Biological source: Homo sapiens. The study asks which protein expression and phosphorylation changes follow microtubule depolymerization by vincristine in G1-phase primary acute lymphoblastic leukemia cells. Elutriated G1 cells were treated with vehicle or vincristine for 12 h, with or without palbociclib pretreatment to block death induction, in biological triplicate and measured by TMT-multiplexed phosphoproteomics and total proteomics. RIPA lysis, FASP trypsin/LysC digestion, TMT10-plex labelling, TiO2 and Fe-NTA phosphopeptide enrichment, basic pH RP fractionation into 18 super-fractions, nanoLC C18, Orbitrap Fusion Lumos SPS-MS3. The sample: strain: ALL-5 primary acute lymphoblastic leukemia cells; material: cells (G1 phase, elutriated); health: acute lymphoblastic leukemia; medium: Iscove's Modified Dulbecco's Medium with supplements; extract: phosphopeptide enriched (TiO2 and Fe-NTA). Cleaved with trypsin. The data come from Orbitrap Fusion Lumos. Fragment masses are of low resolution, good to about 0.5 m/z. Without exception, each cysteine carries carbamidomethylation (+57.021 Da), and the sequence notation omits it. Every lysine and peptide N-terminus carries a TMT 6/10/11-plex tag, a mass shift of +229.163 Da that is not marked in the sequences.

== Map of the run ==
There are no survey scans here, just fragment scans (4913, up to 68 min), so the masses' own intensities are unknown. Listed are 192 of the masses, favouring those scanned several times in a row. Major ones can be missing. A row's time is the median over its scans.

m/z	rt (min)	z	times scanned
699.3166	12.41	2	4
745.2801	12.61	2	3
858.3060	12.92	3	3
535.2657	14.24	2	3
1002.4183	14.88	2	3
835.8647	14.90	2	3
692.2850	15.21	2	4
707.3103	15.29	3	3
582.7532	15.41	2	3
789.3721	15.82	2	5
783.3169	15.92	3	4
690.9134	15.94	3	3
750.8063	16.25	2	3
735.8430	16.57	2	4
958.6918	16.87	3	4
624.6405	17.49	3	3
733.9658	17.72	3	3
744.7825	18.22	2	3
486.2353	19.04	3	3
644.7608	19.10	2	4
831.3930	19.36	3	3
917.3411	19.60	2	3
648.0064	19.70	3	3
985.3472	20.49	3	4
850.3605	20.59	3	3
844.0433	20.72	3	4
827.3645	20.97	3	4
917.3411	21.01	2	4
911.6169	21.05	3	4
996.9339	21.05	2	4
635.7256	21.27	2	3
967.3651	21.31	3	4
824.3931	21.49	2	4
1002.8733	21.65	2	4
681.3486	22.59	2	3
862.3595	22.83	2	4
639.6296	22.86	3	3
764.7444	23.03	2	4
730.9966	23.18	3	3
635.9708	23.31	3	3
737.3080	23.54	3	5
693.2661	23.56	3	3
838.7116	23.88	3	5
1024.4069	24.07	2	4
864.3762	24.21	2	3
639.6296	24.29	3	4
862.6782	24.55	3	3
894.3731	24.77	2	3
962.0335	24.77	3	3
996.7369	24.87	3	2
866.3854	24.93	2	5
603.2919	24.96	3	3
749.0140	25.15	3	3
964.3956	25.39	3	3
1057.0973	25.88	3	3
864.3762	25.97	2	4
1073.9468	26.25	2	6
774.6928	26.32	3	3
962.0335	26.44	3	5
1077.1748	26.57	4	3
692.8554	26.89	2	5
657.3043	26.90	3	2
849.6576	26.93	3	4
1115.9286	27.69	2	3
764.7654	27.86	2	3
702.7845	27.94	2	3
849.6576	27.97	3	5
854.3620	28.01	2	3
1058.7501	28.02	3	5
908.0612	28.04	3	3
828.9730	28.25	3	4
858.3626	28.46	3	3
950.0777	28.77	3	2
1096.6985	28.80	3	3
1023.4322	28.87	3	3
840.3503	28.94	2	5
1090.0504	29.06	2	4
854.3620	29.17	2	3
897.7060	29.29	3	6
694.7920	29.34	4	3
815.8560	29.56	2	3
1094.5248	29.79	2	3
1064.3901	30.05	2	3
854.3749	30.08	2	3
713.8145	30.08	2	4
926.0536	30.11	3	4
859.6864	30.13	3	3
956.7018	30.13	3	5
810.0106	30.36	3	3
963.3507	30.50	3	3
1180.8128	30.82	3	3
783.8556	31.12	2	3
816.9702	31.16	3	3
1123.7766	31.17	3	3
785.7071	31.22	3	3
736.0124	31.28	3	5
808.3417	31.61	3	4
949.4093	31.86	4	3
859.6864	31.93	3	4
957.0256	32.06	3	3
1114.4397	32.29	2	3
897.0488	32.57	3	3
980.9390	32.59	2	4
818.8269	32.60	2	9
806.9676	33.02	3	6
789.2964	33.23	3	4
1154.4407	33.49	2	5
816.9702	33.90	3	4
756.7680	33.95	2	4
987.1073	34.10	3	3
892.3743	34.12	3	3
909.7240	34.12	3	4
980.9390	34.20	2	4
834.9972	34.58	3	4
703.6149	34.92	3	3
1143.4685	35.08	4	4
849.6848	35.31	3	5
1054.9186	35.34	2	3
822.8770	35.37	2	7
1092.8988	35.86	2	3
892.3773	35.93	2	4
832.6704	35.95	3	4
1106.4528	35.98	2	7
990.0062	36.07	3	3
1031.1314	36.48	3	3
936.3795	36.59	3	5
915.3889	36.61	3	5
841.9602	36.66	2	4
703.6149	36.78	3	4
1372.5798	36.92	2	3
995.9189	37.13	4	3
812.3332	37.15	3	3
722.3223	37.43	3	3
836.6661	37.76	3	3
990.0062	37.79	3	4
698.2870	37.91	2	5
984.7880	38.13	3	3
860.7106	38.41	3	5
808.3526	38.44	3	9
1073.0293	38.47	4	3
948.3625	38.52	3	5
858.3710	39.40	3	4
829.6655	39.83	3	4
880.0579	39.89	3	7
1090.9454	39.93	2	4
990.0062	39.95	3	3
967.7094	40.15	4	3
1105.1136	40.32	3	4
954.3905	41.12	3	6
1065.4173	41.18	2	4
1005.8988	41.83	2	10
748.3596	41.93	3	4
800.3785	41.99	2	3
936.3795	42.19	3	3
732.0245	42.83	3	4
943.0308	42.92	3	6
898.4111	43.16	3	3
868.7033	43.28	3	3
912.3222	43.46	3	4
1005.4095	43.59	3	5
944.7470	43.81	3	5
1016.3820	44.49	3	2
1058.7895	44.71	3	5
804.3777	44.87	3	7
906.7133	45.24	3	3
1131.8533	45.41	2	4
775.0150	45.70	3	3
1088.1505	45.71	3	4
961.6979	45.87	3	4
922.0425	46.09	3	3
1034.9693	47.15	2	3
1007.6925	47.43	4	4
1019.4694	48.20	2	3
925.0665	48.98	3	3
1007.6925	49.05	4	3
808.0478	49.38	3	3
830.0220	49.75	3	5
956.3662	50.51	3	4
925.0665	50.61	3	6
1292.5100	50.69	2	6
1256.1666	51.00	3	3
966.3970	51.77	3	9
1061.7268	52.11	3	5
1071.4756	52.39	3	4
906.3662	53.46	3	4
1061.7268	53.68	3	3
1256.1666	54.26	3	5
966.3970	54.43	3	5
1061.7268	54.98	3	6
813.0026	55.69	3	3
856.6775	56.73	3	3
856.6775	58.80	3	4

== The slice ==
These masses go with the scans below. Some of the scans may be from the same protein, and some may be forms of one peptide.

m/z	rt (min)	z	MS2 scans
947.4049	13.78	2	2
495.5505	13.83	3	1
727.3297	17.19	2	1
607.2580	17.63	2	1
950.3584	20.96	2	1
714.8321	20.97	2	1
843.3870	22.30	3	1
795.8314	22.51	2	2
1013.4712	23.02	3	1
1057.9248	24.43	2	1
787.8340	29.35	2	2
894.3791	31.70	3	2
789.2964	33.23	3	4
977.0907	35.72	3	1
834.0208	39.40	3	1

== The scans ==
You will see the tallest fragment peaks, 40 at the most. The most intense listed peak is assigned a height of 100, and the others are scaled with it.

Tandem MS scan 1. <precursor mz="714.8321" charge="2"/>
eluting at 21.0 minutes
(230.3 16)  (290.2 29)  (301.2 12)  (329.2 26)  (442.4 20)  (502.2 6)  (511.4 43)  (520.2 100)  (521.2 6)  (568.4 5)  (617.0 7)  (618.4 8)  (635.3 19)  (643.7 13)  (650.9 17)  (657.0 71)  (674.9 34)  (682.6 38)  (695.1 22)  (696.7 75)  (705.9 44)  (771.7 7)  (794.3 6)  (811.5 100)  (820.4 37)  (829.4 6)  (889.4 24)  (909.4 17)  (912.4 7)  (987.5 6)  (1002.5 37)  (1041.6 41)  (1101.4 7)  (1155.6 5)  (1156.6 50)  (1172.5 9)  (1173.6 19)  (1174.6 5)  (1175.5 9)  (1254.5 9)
Fragment ions: 290.2 y2 | 520.2 y4 | 635.3 y5 | 820.4 y7 | 987.5 y8 | 329.2 b1 | 442.4 b2 | 794.3 b5 | 909.4 b6 | 1254.5 b9 | 502.2 y4-H2O | 889.4 y8-H3PO4 | 1002.5 y9-H3PO4 | 511.4 b3-H3PO4 | 568.4 b4-H3PO4 | 811.5 b6-H3PO4 | 912.4 b7-H3PO4 | 1041.6 b8-H3PO4 | 1156.6 b9-H3PO4 | 301.2 a1 | 705.9 prec-H2O 2+ | 521.2 y4 isotope
Peptide call: VLS[Phospho]GQDTEDR 0.99

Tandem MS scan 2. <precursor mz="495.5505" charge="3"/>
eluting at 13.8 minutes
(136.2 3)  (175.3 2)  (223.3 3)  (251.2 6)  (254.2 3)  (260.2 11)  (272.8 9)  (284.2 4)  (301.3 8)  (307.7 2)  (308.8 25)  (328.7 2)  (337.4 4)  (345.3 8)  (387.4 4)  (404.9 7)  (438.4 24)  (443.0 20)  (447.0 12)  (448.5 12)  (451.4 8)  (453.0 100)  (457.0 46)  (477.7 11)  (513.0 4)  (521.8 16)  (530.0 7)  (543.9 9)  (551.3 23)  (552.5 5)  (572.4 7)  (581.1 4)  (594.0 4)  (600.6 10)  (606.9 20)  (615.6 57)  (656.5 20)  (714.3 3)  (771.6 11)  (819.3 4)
Fragment ions: 175.3 y1 | 345.3 b1 | 251.2 b2 2+ | 308.8 b3 2+ | 337.4 b4 2+ | 543.9 b7 2+ | 572.4 b8 2+ | 301.3 y3-H3PO4 | 551.3 y5-H3PO4 | 714.3 y6-H3PO4 | 521.8 y9-H3PO4 2+ | 819.3 b5-NH3 | 453.0 b6-H2O 2+ | 606.9 b9-H3PO4 2+ | 136.2 imm(Y) | 552.5 y5-H3PO4 isotope
Peptide call: DRDGYSYGS[Phospho]R 0.90 or DRDGYS[Phospho]YGSR 0.10
Same sequence; the site is what is uncertain.

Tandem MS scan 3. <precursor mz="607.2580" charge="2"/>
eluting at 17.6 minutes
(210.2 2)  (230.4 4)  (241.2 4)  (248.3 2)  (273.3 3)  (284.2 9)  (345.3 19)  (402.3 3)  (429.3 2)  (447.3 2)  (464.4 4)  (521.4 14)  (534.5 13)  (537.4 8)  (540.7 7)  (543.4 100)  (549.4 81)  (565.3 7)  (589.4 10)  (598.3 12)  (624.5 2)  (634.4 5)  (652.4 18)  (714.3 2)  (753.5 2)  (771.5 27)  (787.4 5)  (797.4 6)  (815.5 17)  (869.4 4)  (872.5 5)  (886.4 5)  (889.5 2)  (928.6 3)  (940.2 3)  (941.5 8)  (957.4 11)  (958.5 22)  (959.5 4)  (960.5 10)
Fragment ions: 869.4 y7 | 345.3 b1 | 402.3 b2 | 565.3 b3 | 652.4 b4 | 815.5 b5 | 872.5 b6 | 464.4 y4-H3PO4 | 714.3 y6-H3PO4 | 771.5 y7-H3PO4 | 634.4 b4-H2O | 797.4 b5-H2O | 941.5 b7-H3PO4 | 537.4 a3 | 624.5 a4 | 787.4 a5 | 598.3 prec-H2O 2+
Peptide call: DGYSYGS[Phospho]R 0.99

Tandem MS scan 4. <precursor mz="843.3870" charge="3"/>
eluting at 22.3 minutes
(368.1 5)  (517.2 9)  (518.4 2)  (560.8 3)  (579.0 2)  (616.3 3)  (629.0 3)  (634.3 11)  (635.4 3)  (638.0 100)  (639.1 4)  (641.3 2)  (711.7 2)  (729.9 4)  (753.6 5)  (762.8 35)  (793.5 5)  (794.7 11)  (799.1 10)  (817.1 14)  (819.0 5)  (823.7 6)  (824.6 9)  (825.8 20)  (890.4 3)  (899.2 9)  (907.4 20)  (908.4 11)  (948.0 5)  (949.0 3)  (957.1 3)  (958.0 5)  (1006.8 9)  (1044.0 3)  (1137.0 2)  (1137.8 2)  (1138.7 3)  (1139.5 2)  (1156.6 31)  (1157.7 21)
Fragment ions: 517.2 y5 | 1156.6 y11 | 634.3 b4 | 907.4 b7 | 560.8 b9 2+ | 1006.8 b17 2+ | 1138.7 y11-H2O | 762.8 y15-H3PO4 2+ | 899.2 y18-H3PO4 2+ | 638.0 b11-H3PO4 2+ | 729.9 b13-H3PO4 2+ | 794.7 b14-H3PO4 2+ | 518.4 y5 isotope | 635.4 b4 isotope | 908.4 b7 isotope | 1139.5 y11-H2O isotope | 1157.7 y11 isotope
Peptide call: DSSDSADGRAT[Phospho]PSENLVPSSAR 0.85 or something unlisted 0.15

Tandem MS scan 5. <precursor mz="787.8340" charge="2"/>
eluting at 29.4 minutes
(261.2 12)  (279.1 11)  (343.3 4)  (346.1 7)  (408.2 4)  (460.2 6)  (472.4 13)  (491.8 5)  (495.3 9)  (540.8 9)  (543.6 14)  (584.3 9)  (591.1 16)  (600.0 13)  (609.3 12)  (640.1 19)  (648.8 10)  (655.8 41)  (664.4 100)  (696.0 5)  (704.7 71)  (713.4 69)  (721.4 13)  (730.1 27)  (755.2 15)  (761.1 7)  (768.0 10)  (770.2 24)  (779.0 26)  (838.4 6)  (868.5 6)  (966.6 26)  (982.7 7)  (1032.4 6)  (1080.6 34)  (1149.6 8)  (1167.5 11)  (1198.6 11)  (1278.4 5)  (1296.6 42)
Fragment ions: 279.1 y2 | 408.2 y3 | 495.3 y4 | 609.3 y5 | 1032.4 y8 | 343.3 b1 | 472.4 b2 | 838.4 b5 | 966.6 b6 | 1080.6 b7 | 1167.5 b8 | 1296.6 b9 | 261.2 y2-H2O | 868.5 b6-H3PO4 | 982.7 b7-H3PO4 | 1149.6 b8-H2O | 1198.6 b9-H3PO4 | 664.4 b10-H3PO4 2+ | 779.0 prec-H2O 2+
Peptide call: LEAS[Phospho]QQNSEEM 0.99

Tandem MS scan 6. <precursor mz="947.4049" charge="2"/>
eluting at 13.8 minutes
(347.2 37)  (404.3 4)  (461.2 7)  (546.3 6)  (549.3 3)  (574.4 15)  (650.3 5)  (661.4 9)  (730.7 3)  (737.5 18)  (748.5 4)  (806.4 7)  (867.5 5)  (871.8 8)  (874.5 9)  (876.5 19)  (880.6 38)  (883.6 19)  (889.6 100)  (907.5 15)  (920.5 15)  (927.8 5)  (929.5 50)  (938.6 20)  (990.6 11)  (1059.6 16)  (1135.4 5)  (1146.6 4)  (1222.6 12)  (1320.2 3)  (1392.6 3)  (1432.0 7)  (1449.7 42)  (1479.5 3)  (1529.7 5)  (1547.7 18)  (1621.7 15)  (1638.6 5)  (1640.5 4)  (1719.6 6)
Fragment ions: 347.2 y3 | 549.3 y5 | 650.3 y6 | 404.3 b2 | 461.2 b3 | 574.4 b4 | 661.4 b5 | 748.5 b6 | 876.5 b7 | 990.6 b8 | 1547.7 b13 | 1719.6 b15 | 806.4 y8-H3PO4 | 920.5 y9-H3PO4 | 1135.4 y11-H3PO4 | 1222.6 y12-H3PO4 | 1392.6 y14-H3PO4 | 1479.5 y15-H3PO4 | 1059.6 b9-H3PO4 | 1146.6 b10-H3PO4 | 1449.7 b13-H3PO4 | 1529.7 b13-H2O | 1621.7 b15-H3PO4 | 546.3 a4 | 938.6 prec-H2O 2+
Peptide call: SSGISSQNS[Phospho]STSDGDR 0.90 or SSGISSQNSS[Phospho]TSDGDR 0.10
Same sequence; the site is what is uncertain.

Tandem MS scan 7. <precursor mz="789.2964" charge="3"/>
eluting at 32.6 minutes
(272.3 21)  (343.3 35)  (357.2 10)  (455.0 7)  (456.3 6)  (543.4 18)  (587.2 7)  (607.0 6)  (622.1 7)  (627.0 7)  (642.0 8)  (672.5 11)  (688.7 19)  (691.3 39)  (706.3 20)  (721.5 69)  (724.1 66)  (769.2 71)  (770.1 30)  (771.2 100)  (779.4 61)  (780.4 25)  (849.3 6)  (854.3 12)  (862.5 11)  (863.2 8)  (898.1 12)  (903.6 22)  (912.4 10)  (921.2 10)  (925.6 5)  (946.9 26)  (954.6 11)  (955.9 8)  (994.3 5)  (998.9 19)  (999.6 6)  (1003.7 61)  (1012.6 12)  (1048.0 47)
Fragment ions: -
Peptide call: unidentified

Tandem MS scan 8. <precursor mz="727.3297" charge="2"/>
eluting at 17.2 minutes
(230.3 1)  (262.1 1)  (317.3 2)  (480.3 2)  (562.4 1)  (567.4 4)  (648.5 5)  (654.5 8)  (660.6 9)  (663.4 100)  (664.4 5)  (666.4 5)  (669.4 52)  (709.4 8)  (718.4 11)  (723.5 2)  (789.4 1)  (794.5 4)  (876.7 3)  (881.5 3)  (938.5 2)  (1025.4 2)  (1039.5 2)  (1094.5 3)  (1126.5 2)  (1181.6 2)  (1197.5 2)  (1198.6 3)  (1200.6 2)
Fragment ions: 262.1 y2 | 480.3 b2 | 567.4 b3 | 666.4 b4 | 723.5 b5 | 794.5 b6 | 881.5 b7 | 938.5 b8 | 562.4 y6-H3PO4 | 789.4 y9-H3PO4 | 1039.5 y11-H3PO4 | 648.5 b4-H2O | 1094.5 b10-H3PO4 | 1181.6 b11-H3PO4 | 718.4 prec-H2O 2+
Peptide call: SYSVGASGSS[Phospho]SR 0.80 or SYSVGASGS[Phospho]SSR 0.10 or SYSVGASGSSS[Phospho]R 0.05
Same sequence; the site is what is uncertain.

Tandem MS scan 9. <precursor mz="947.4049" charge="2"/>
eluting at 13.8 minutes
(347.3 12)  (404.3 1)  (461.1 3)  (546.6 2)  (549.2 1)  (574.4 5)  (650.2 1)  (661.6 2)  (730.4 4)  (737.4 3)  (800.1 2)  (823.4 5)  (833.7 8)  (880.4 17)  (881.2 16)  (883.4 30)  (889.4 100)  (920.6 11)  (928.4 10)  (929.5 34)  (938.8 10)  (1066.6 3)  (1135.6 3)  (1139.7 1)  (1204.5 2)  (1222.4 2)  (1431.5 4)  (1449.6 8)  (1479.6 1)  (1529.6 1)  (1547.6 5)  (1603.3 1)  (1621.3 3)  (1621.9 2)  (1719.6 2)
Same precursor as scan 6 and at about the same time. A modification may sit on another residue here, which would move the fragments between the two sites. Recurring here: that scan's b2, b4, b5, b13, y3, y5 and y6.
Fragment ions: 347.3 y3 | 549.2 y5 | 650.2 y6 | 737.4 y7 | 1066.6 y10 | 404.3 b2 | 574.4 b4 | 661.6 b5 | 1547.6 b13 | 920.6 y9-H2O | 1135.6 y11-H3PO4 | 1222.4 y12-H3PO4 | 1479.6 y15-H3PO4 | 730.4 b6-H3PO4 | 1449.6 b13-H3PO4 | 1529.6 b13-H2O | 1621.9 b15-H3PO4 | 928.4 a7 | 938.8 prec-H2O 2+
Peptide call: SSGISS[Phospho]QNSSTSDGDR 0.85 or SSGIS[Phospho]SQNSSTSDGDR 0.10
Same sequence; the site is what is uncertain.

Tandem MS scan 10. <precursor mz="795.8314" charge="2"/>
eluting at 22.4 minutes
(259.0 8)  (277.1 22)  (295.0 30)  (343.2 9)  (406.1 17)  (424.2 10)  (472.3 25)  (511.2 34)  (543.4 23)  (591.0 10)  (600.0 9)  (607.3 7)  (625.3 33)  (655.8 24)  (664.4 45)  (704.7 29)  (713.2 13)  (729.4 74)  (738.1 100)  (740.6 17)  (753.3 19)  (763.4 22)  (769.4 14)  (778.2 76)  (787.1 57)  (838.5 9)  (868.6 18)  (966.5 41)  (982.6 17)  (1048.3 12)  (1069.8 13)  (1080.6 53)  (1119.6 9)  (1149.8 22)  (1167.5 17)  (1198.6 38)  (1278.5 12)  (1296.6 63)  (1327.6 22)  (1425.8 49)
Relative to scan 5, this peptide measures about 15.99 Da heavier. Recurring here: that scan's b1, b2, b5, b6, b7, b8 and b9. Moved by the same mass: that scan's y2 to 295.0, y3 to 424.2, y4 to 511.2, y5 to 625.3, y8 to 1048.3.
Fragment ions: 295.0 y2 | 424.2 y3 | 511.2 y4 | 625.3 y5 | 753.3 y6 | 1048.3 y8 | 1119.6 y9 | 343.2 b1 | 472.3 b2 | 543.4 b3 | 838.5 b5 | 966.5 b6 | 1080.6 b7 | 1167.5 b8 | 1296.6 b9 | 1425.8 b10 | 277.1 y2-H2O | 406.1 y3-H2O | 607.3 y5-H2O | 740.6 b5-H3PO4 | 868.6 b6-H3PO4 | 982.6 b7-H3PO4 | 1198.6 b9-H3PO4 | 1278.5 b9-H2O | 1327.6 b10-H3PO4 | 787.1 prec-H2O 2+
Peptide call: LEAS[Phospho]QQNSEEM[Oxidation] 0.99

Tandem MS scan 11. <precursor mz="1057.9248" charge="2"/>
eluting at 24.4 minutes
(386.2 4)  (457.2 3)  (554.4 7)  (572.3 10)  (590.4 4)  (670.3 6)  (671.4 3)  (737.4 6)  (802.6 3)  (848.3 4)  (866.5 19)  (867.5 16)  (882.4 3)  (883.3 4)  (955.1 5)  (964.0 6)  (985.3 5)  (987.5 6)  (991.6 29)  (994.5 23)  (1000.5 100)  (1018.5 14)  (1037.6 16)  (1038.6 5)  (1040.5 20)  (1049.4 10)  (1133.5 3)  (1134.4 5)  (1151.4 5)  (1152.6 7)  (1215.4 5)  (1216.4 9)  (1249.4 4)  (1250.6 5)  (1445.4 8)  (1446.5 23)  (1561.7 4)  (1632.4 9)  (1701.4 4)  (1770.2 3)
Fragment ions: 737.4 y6 | 866.5 y7 | 1215.4 y10 | 1445.4 y12 | 670.3 b4 | 1134.4 b8 | 1249.4 b9 | 848.3 y7-H2O | 386.2 b2-H3PO4 | 457.2 b3-H3PO4 | 572.3 b4-H3PO4 | 802.6 b6-H3PO4 | 882.4 b6-H2O | 1151.4 b9-H3PO4 | 671.4 b4 isotope
Peptide call: SS[Phospho]ADTEFSDECTTAER 0.45 or S[Phospho]SADTEFSDECTTAER 0.45
Same sequence; the site is what is uncertain.

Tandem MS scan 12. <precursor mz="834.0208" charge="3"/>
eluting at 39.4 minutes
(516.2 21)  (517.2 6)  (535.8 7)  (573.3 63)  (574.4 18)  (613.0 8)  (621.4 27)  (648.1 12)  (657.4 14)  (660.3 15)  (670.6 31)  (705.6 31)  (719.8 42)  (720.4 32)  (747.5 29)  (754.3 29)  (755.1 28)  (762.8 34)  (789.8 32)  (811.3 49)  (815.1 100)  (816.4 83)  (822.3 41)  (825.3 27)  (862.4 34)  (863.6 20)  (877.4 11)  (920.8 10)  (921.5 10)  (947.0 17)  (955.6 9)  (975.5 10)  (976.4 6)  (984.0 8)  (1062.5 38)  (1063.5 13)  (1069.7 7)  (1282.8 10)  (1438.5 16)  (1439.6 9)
Fragment ions: 516.2 y4 | 573.3 y5 | 660.3 y6 | 747.5 y7 | 862.4 y8 | 975.5 y9 | 1062.5 y10 | 1438.5 b10 | 719.8 b10 2+ | 877.4 b13 2+ | 920.8 b14 2+ | 1069.7 b7-H3PO4 | 621.4 b9-H3PO4 2+ | 754.3 b11-H2O 2+ | 955.6 b15-H2O 2+ | 984.0 b16-H2O 2+ | 517.2 y4 isotope | 574.4 y5 isotope | 976.4 y9 isotope | 1063.5 y10 isotope | 1439.6 b10 isotope
Peptide call: TVS[Phospho]QQS[Phospho]FDGVSLDSSGPEDR 0.70 or T[Phospho]VSQQS[Phospho]FDGVSLDSSGPEDR 0.20 or T[Phospho]VS[Phospho]QQSFDGVSLDSSGPEDR 0.10
Same sequence; the site is what is uncertain.

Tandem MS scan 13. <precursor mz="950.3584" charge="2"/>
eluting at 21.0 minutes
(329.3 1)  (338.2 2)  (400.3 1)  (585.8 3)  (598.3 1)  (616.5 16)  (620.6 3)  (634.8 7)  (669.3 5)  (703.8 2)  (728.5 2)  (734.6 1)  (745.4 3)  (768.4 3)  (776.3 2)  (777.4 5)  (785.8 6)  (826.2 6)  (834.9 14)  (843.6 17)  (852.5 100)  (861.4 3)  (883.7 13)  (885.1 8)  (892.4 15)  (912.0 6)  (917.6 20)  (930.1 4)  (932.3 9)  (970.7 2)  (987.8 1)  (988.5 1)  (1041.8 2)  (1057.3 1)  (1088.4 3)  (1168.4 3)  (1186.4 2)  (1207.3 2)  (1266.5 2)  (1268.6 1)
Fragment ions: 329.3 b1 | 400.3 b2 | 616.5 b4 | 745.4 b5 | 1268.6 b9 | 1057.3 y9-H3PO4 | 1186.4 y10-H3PO4 | 1266.5 y10-H2O | 598.3 b4-H2O | 970.7 b7-H3PO4 | 1041.8 b8-H3PO4 | 585.8 b9-H3PO4 2+ | 669.3 b10-H3PO4 2+ | 834.9 b13-H3PO4 2+ | 883.7 b6-H2O or b13 2+
Peptide call: VATDERS[Phospho]AES[Phospho]SEDD 0.85 or VATDERS[Phospho]AESS[Phospho]EDD 0.10
Same sequence; the site is what is uncertain.

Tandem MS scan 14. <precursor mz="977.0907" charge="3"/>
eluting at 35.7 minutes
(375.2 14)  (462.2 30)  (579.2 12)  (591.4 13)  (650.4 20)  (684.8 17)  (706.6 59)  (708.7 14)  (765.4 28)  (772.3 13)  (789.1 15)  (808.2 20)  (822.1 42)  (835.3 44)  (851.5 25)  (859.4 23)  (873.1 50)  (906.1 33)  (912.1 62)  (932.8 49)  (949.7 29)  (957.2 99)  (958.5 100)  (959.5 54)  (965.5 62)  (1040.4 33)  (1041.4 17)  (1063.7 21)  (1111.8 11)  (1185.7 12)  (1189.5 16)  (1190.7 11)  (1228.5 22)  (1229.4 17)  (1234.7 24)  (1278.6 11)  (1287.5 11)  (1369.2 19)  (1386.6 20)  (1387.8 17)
Fragment ions: 375.2 y3 | 462.2 y4 | 591.4 y5 | 706.6 y6 | 835.3 y7 | 1287.5 y11 | 708.7 y12 2+ | 772.3 y13 2+ | 808.2 y14 2+ | 851.5 y15 2+ | 579.2 b3 | 650.4 b4 | 765.4 b5 | 1040.4 b7 | 1228.5 b9 | 1386.6 b11 | 822.1 b13 2+ | 1234.7 b20 2+ | 1189.5 y11-H3PO4 | 1185.7 b20-H3PO4 2+ | 1369.2 b23-H2O 2+ | 1063.7 b18-H3PO4 2+ or y9 | 1041.4 b7 isotope | 1229.4 b9 isotope | 1387.8 b11 isotope
Peptide call: DAYADFQSTSAQQGS[Phospho]DLEDESSLR 0.95

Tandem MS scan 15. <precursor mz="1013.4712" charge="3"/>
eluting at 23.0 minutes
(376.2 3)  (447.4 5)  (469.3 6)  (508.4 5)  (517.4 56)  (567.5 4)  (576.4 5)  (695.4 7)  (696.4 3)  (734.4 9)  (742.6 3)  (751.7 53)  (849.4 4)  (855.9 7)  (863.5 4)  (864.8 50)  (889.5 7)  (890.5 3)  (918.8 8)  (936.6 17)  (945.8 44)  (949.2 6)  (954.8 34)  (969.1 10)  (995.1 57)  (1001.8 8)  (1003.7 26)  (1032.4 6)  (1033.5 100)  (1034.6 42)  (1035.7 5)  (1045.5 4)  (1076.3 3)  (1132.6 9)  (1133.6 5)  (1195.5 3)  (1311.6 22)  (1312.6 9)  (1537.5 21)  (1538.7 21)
Fragment ions: 376.2 y1 | 447.4 y2 | 576.4 y3 | 734.4 y5 | 849.4 y6 | 936.6 y7 | 1033.5 y8 | 517.4 y8 2+ | 751.7 y13 2+ | 864.8 y15 2+ | 1032.4 y18 2+ | 889.5 b6 | 1311.6 b10 | 1537.5 b12 | 1003.7 b17 2+ | 469.3 b2-H2O | 1045.5 b8-H3PO4 | 954.8 b17-H3PO4 2+ | 1132.6 y9 or y20 2+ | 890.5 b6 isotope | 1034.6 y8 isotope | 1312.6 b10 isotope | 1538.7 b12 isotope
Peptide call: QENSSNSS[Phospho]PAPEPNSAVPSDGTEAK 0.70 or QENSSNS[Phospho]SPAPEPNSAVPSDGTEAK 0.15 or QENS[Phospho]SNSSPAPEPNSAVPSDGTEAK 0.05 or QENSS[Phospho]NSSPAPEPNSAVPSDGTEAK 0.05
Same sequence; the site is what is uncertain.

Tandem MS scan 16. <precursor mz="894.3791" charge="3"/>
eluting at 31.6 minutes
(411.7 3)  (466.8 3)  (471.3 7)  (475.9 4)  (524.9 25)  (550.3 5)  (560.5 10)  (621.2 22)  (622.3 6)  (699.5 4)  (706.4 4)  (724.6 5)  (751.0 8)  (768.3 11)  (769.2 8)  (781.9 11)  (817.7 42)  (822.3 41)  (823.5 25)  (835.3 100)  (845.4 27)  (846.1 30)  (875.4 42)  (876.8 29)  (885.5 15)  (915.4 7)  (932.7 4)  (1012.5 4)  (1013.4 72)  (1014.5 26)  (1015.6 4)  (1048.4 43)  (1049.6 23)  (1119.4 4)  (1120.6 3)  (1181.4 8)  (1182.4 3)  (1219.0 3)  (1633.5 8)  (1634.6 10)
Fragment ions: 822.3 b5 | 411.7 b5 2+ | 846.1 b12 2+ | 875.4 b13 2+ | 932.7 b14 2+ | 835.3 y8-H3PO4 | 915.4 y8-H2O
Peptide call: MNSFLEYPILS[Phospho]SGDSGTCS[Phospho]AR 0.10 or MNSFLEYPILS[Phospho]SGDS[Phospho]GTCSAR 0.10 or MNSFLEYPILSS[Phospho]GDSGTCS[Phospho]AR 0.05 or MNSFLEYPILSS[Phospho]GDS[Phospho]GTCSAR 0.05 or something unlisted 0.70
Same sequence; the site is what is uncertain.

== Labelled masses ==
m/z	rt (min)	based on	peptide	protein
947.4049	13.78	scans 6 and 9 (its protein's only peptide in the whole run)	SSGISSQNS[Phospho]STSDGDR (site uncertain)	CDKN2AIP (rests on one peptide)
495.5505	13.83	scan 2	DRDGYSYGS[Phospho]R (site uncertain)	SRSF6
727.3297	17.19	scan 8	SYSVGASGSS[Phospho]SR (site uncertain)	CPSF7
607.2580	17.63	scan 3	DGYSYGS[Phospho]R	SRSF6
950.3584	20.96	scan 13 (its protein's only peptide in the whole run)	VATDERS[Phospho]AES[Phospho]SEDD (site uncertain)	NKAPD1 (rests on one peptide)
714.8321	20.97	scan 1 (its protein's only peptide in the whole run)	VLS[Phospho]GQDTEDR	SFT2D2 (rests on one peptide)
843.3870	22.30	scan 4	DSSDSADGRAT[Phospho]PSENLVPSSAR	CPSF7
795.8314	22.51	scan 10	LEAS[Phospho]QQNSEEM[Oxidation]	BCL7A
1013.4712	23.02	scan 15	QENSSNSS[Phospho]PAPEPNSAVPSDGTEAK (site uncertain)	BCL7A
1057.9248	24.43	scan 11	SS[Phospho]ADTEFSDECTTAER (site uncertain)	YTHDC2
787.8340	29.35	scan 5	LEAS[Phospho]QQNSEEM	BCL7A
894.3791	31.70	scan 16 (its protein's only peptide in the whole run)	MNSFLEYPILS[Phospho]SGDSGTCS[Phospho]AR (only a guess)	HOXA1, if the peptide is right (rests on one peptide)
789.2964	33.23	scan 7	no label	-
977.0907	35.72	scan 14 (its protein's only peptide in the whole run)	DAYADFQSTSAQQGS[Phospho]DLEDESSLR	PNPLA7 (rests on one peptide)
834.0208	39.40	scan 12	TVS[Phospho]QQS[Phospho]FDGVSLDSSGPEDR (site uncertain)	BLTP3A

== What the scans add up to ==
- Scans 2 and 3: 2 peptides of Serine/arginine-rich splicing factor 6 (SRSF6, Q13247). These scans cover residues 76-85 of its 344 residues.
- Scans 4 and 8: 2 peptides of Cleavage and polyadenylation specificity factor subunit 7 (CPSF7, Q8N684). These scans cover residues 193-214 and 407-418 of its 471 residues.
- Scans 5, 10 and 15: 2 peptides of B-cell CLL/lymphoma 7 protein family member A (BCL7A, Q4VC05). These scans cover residues 107-131 and 200-210 of its 210 residues.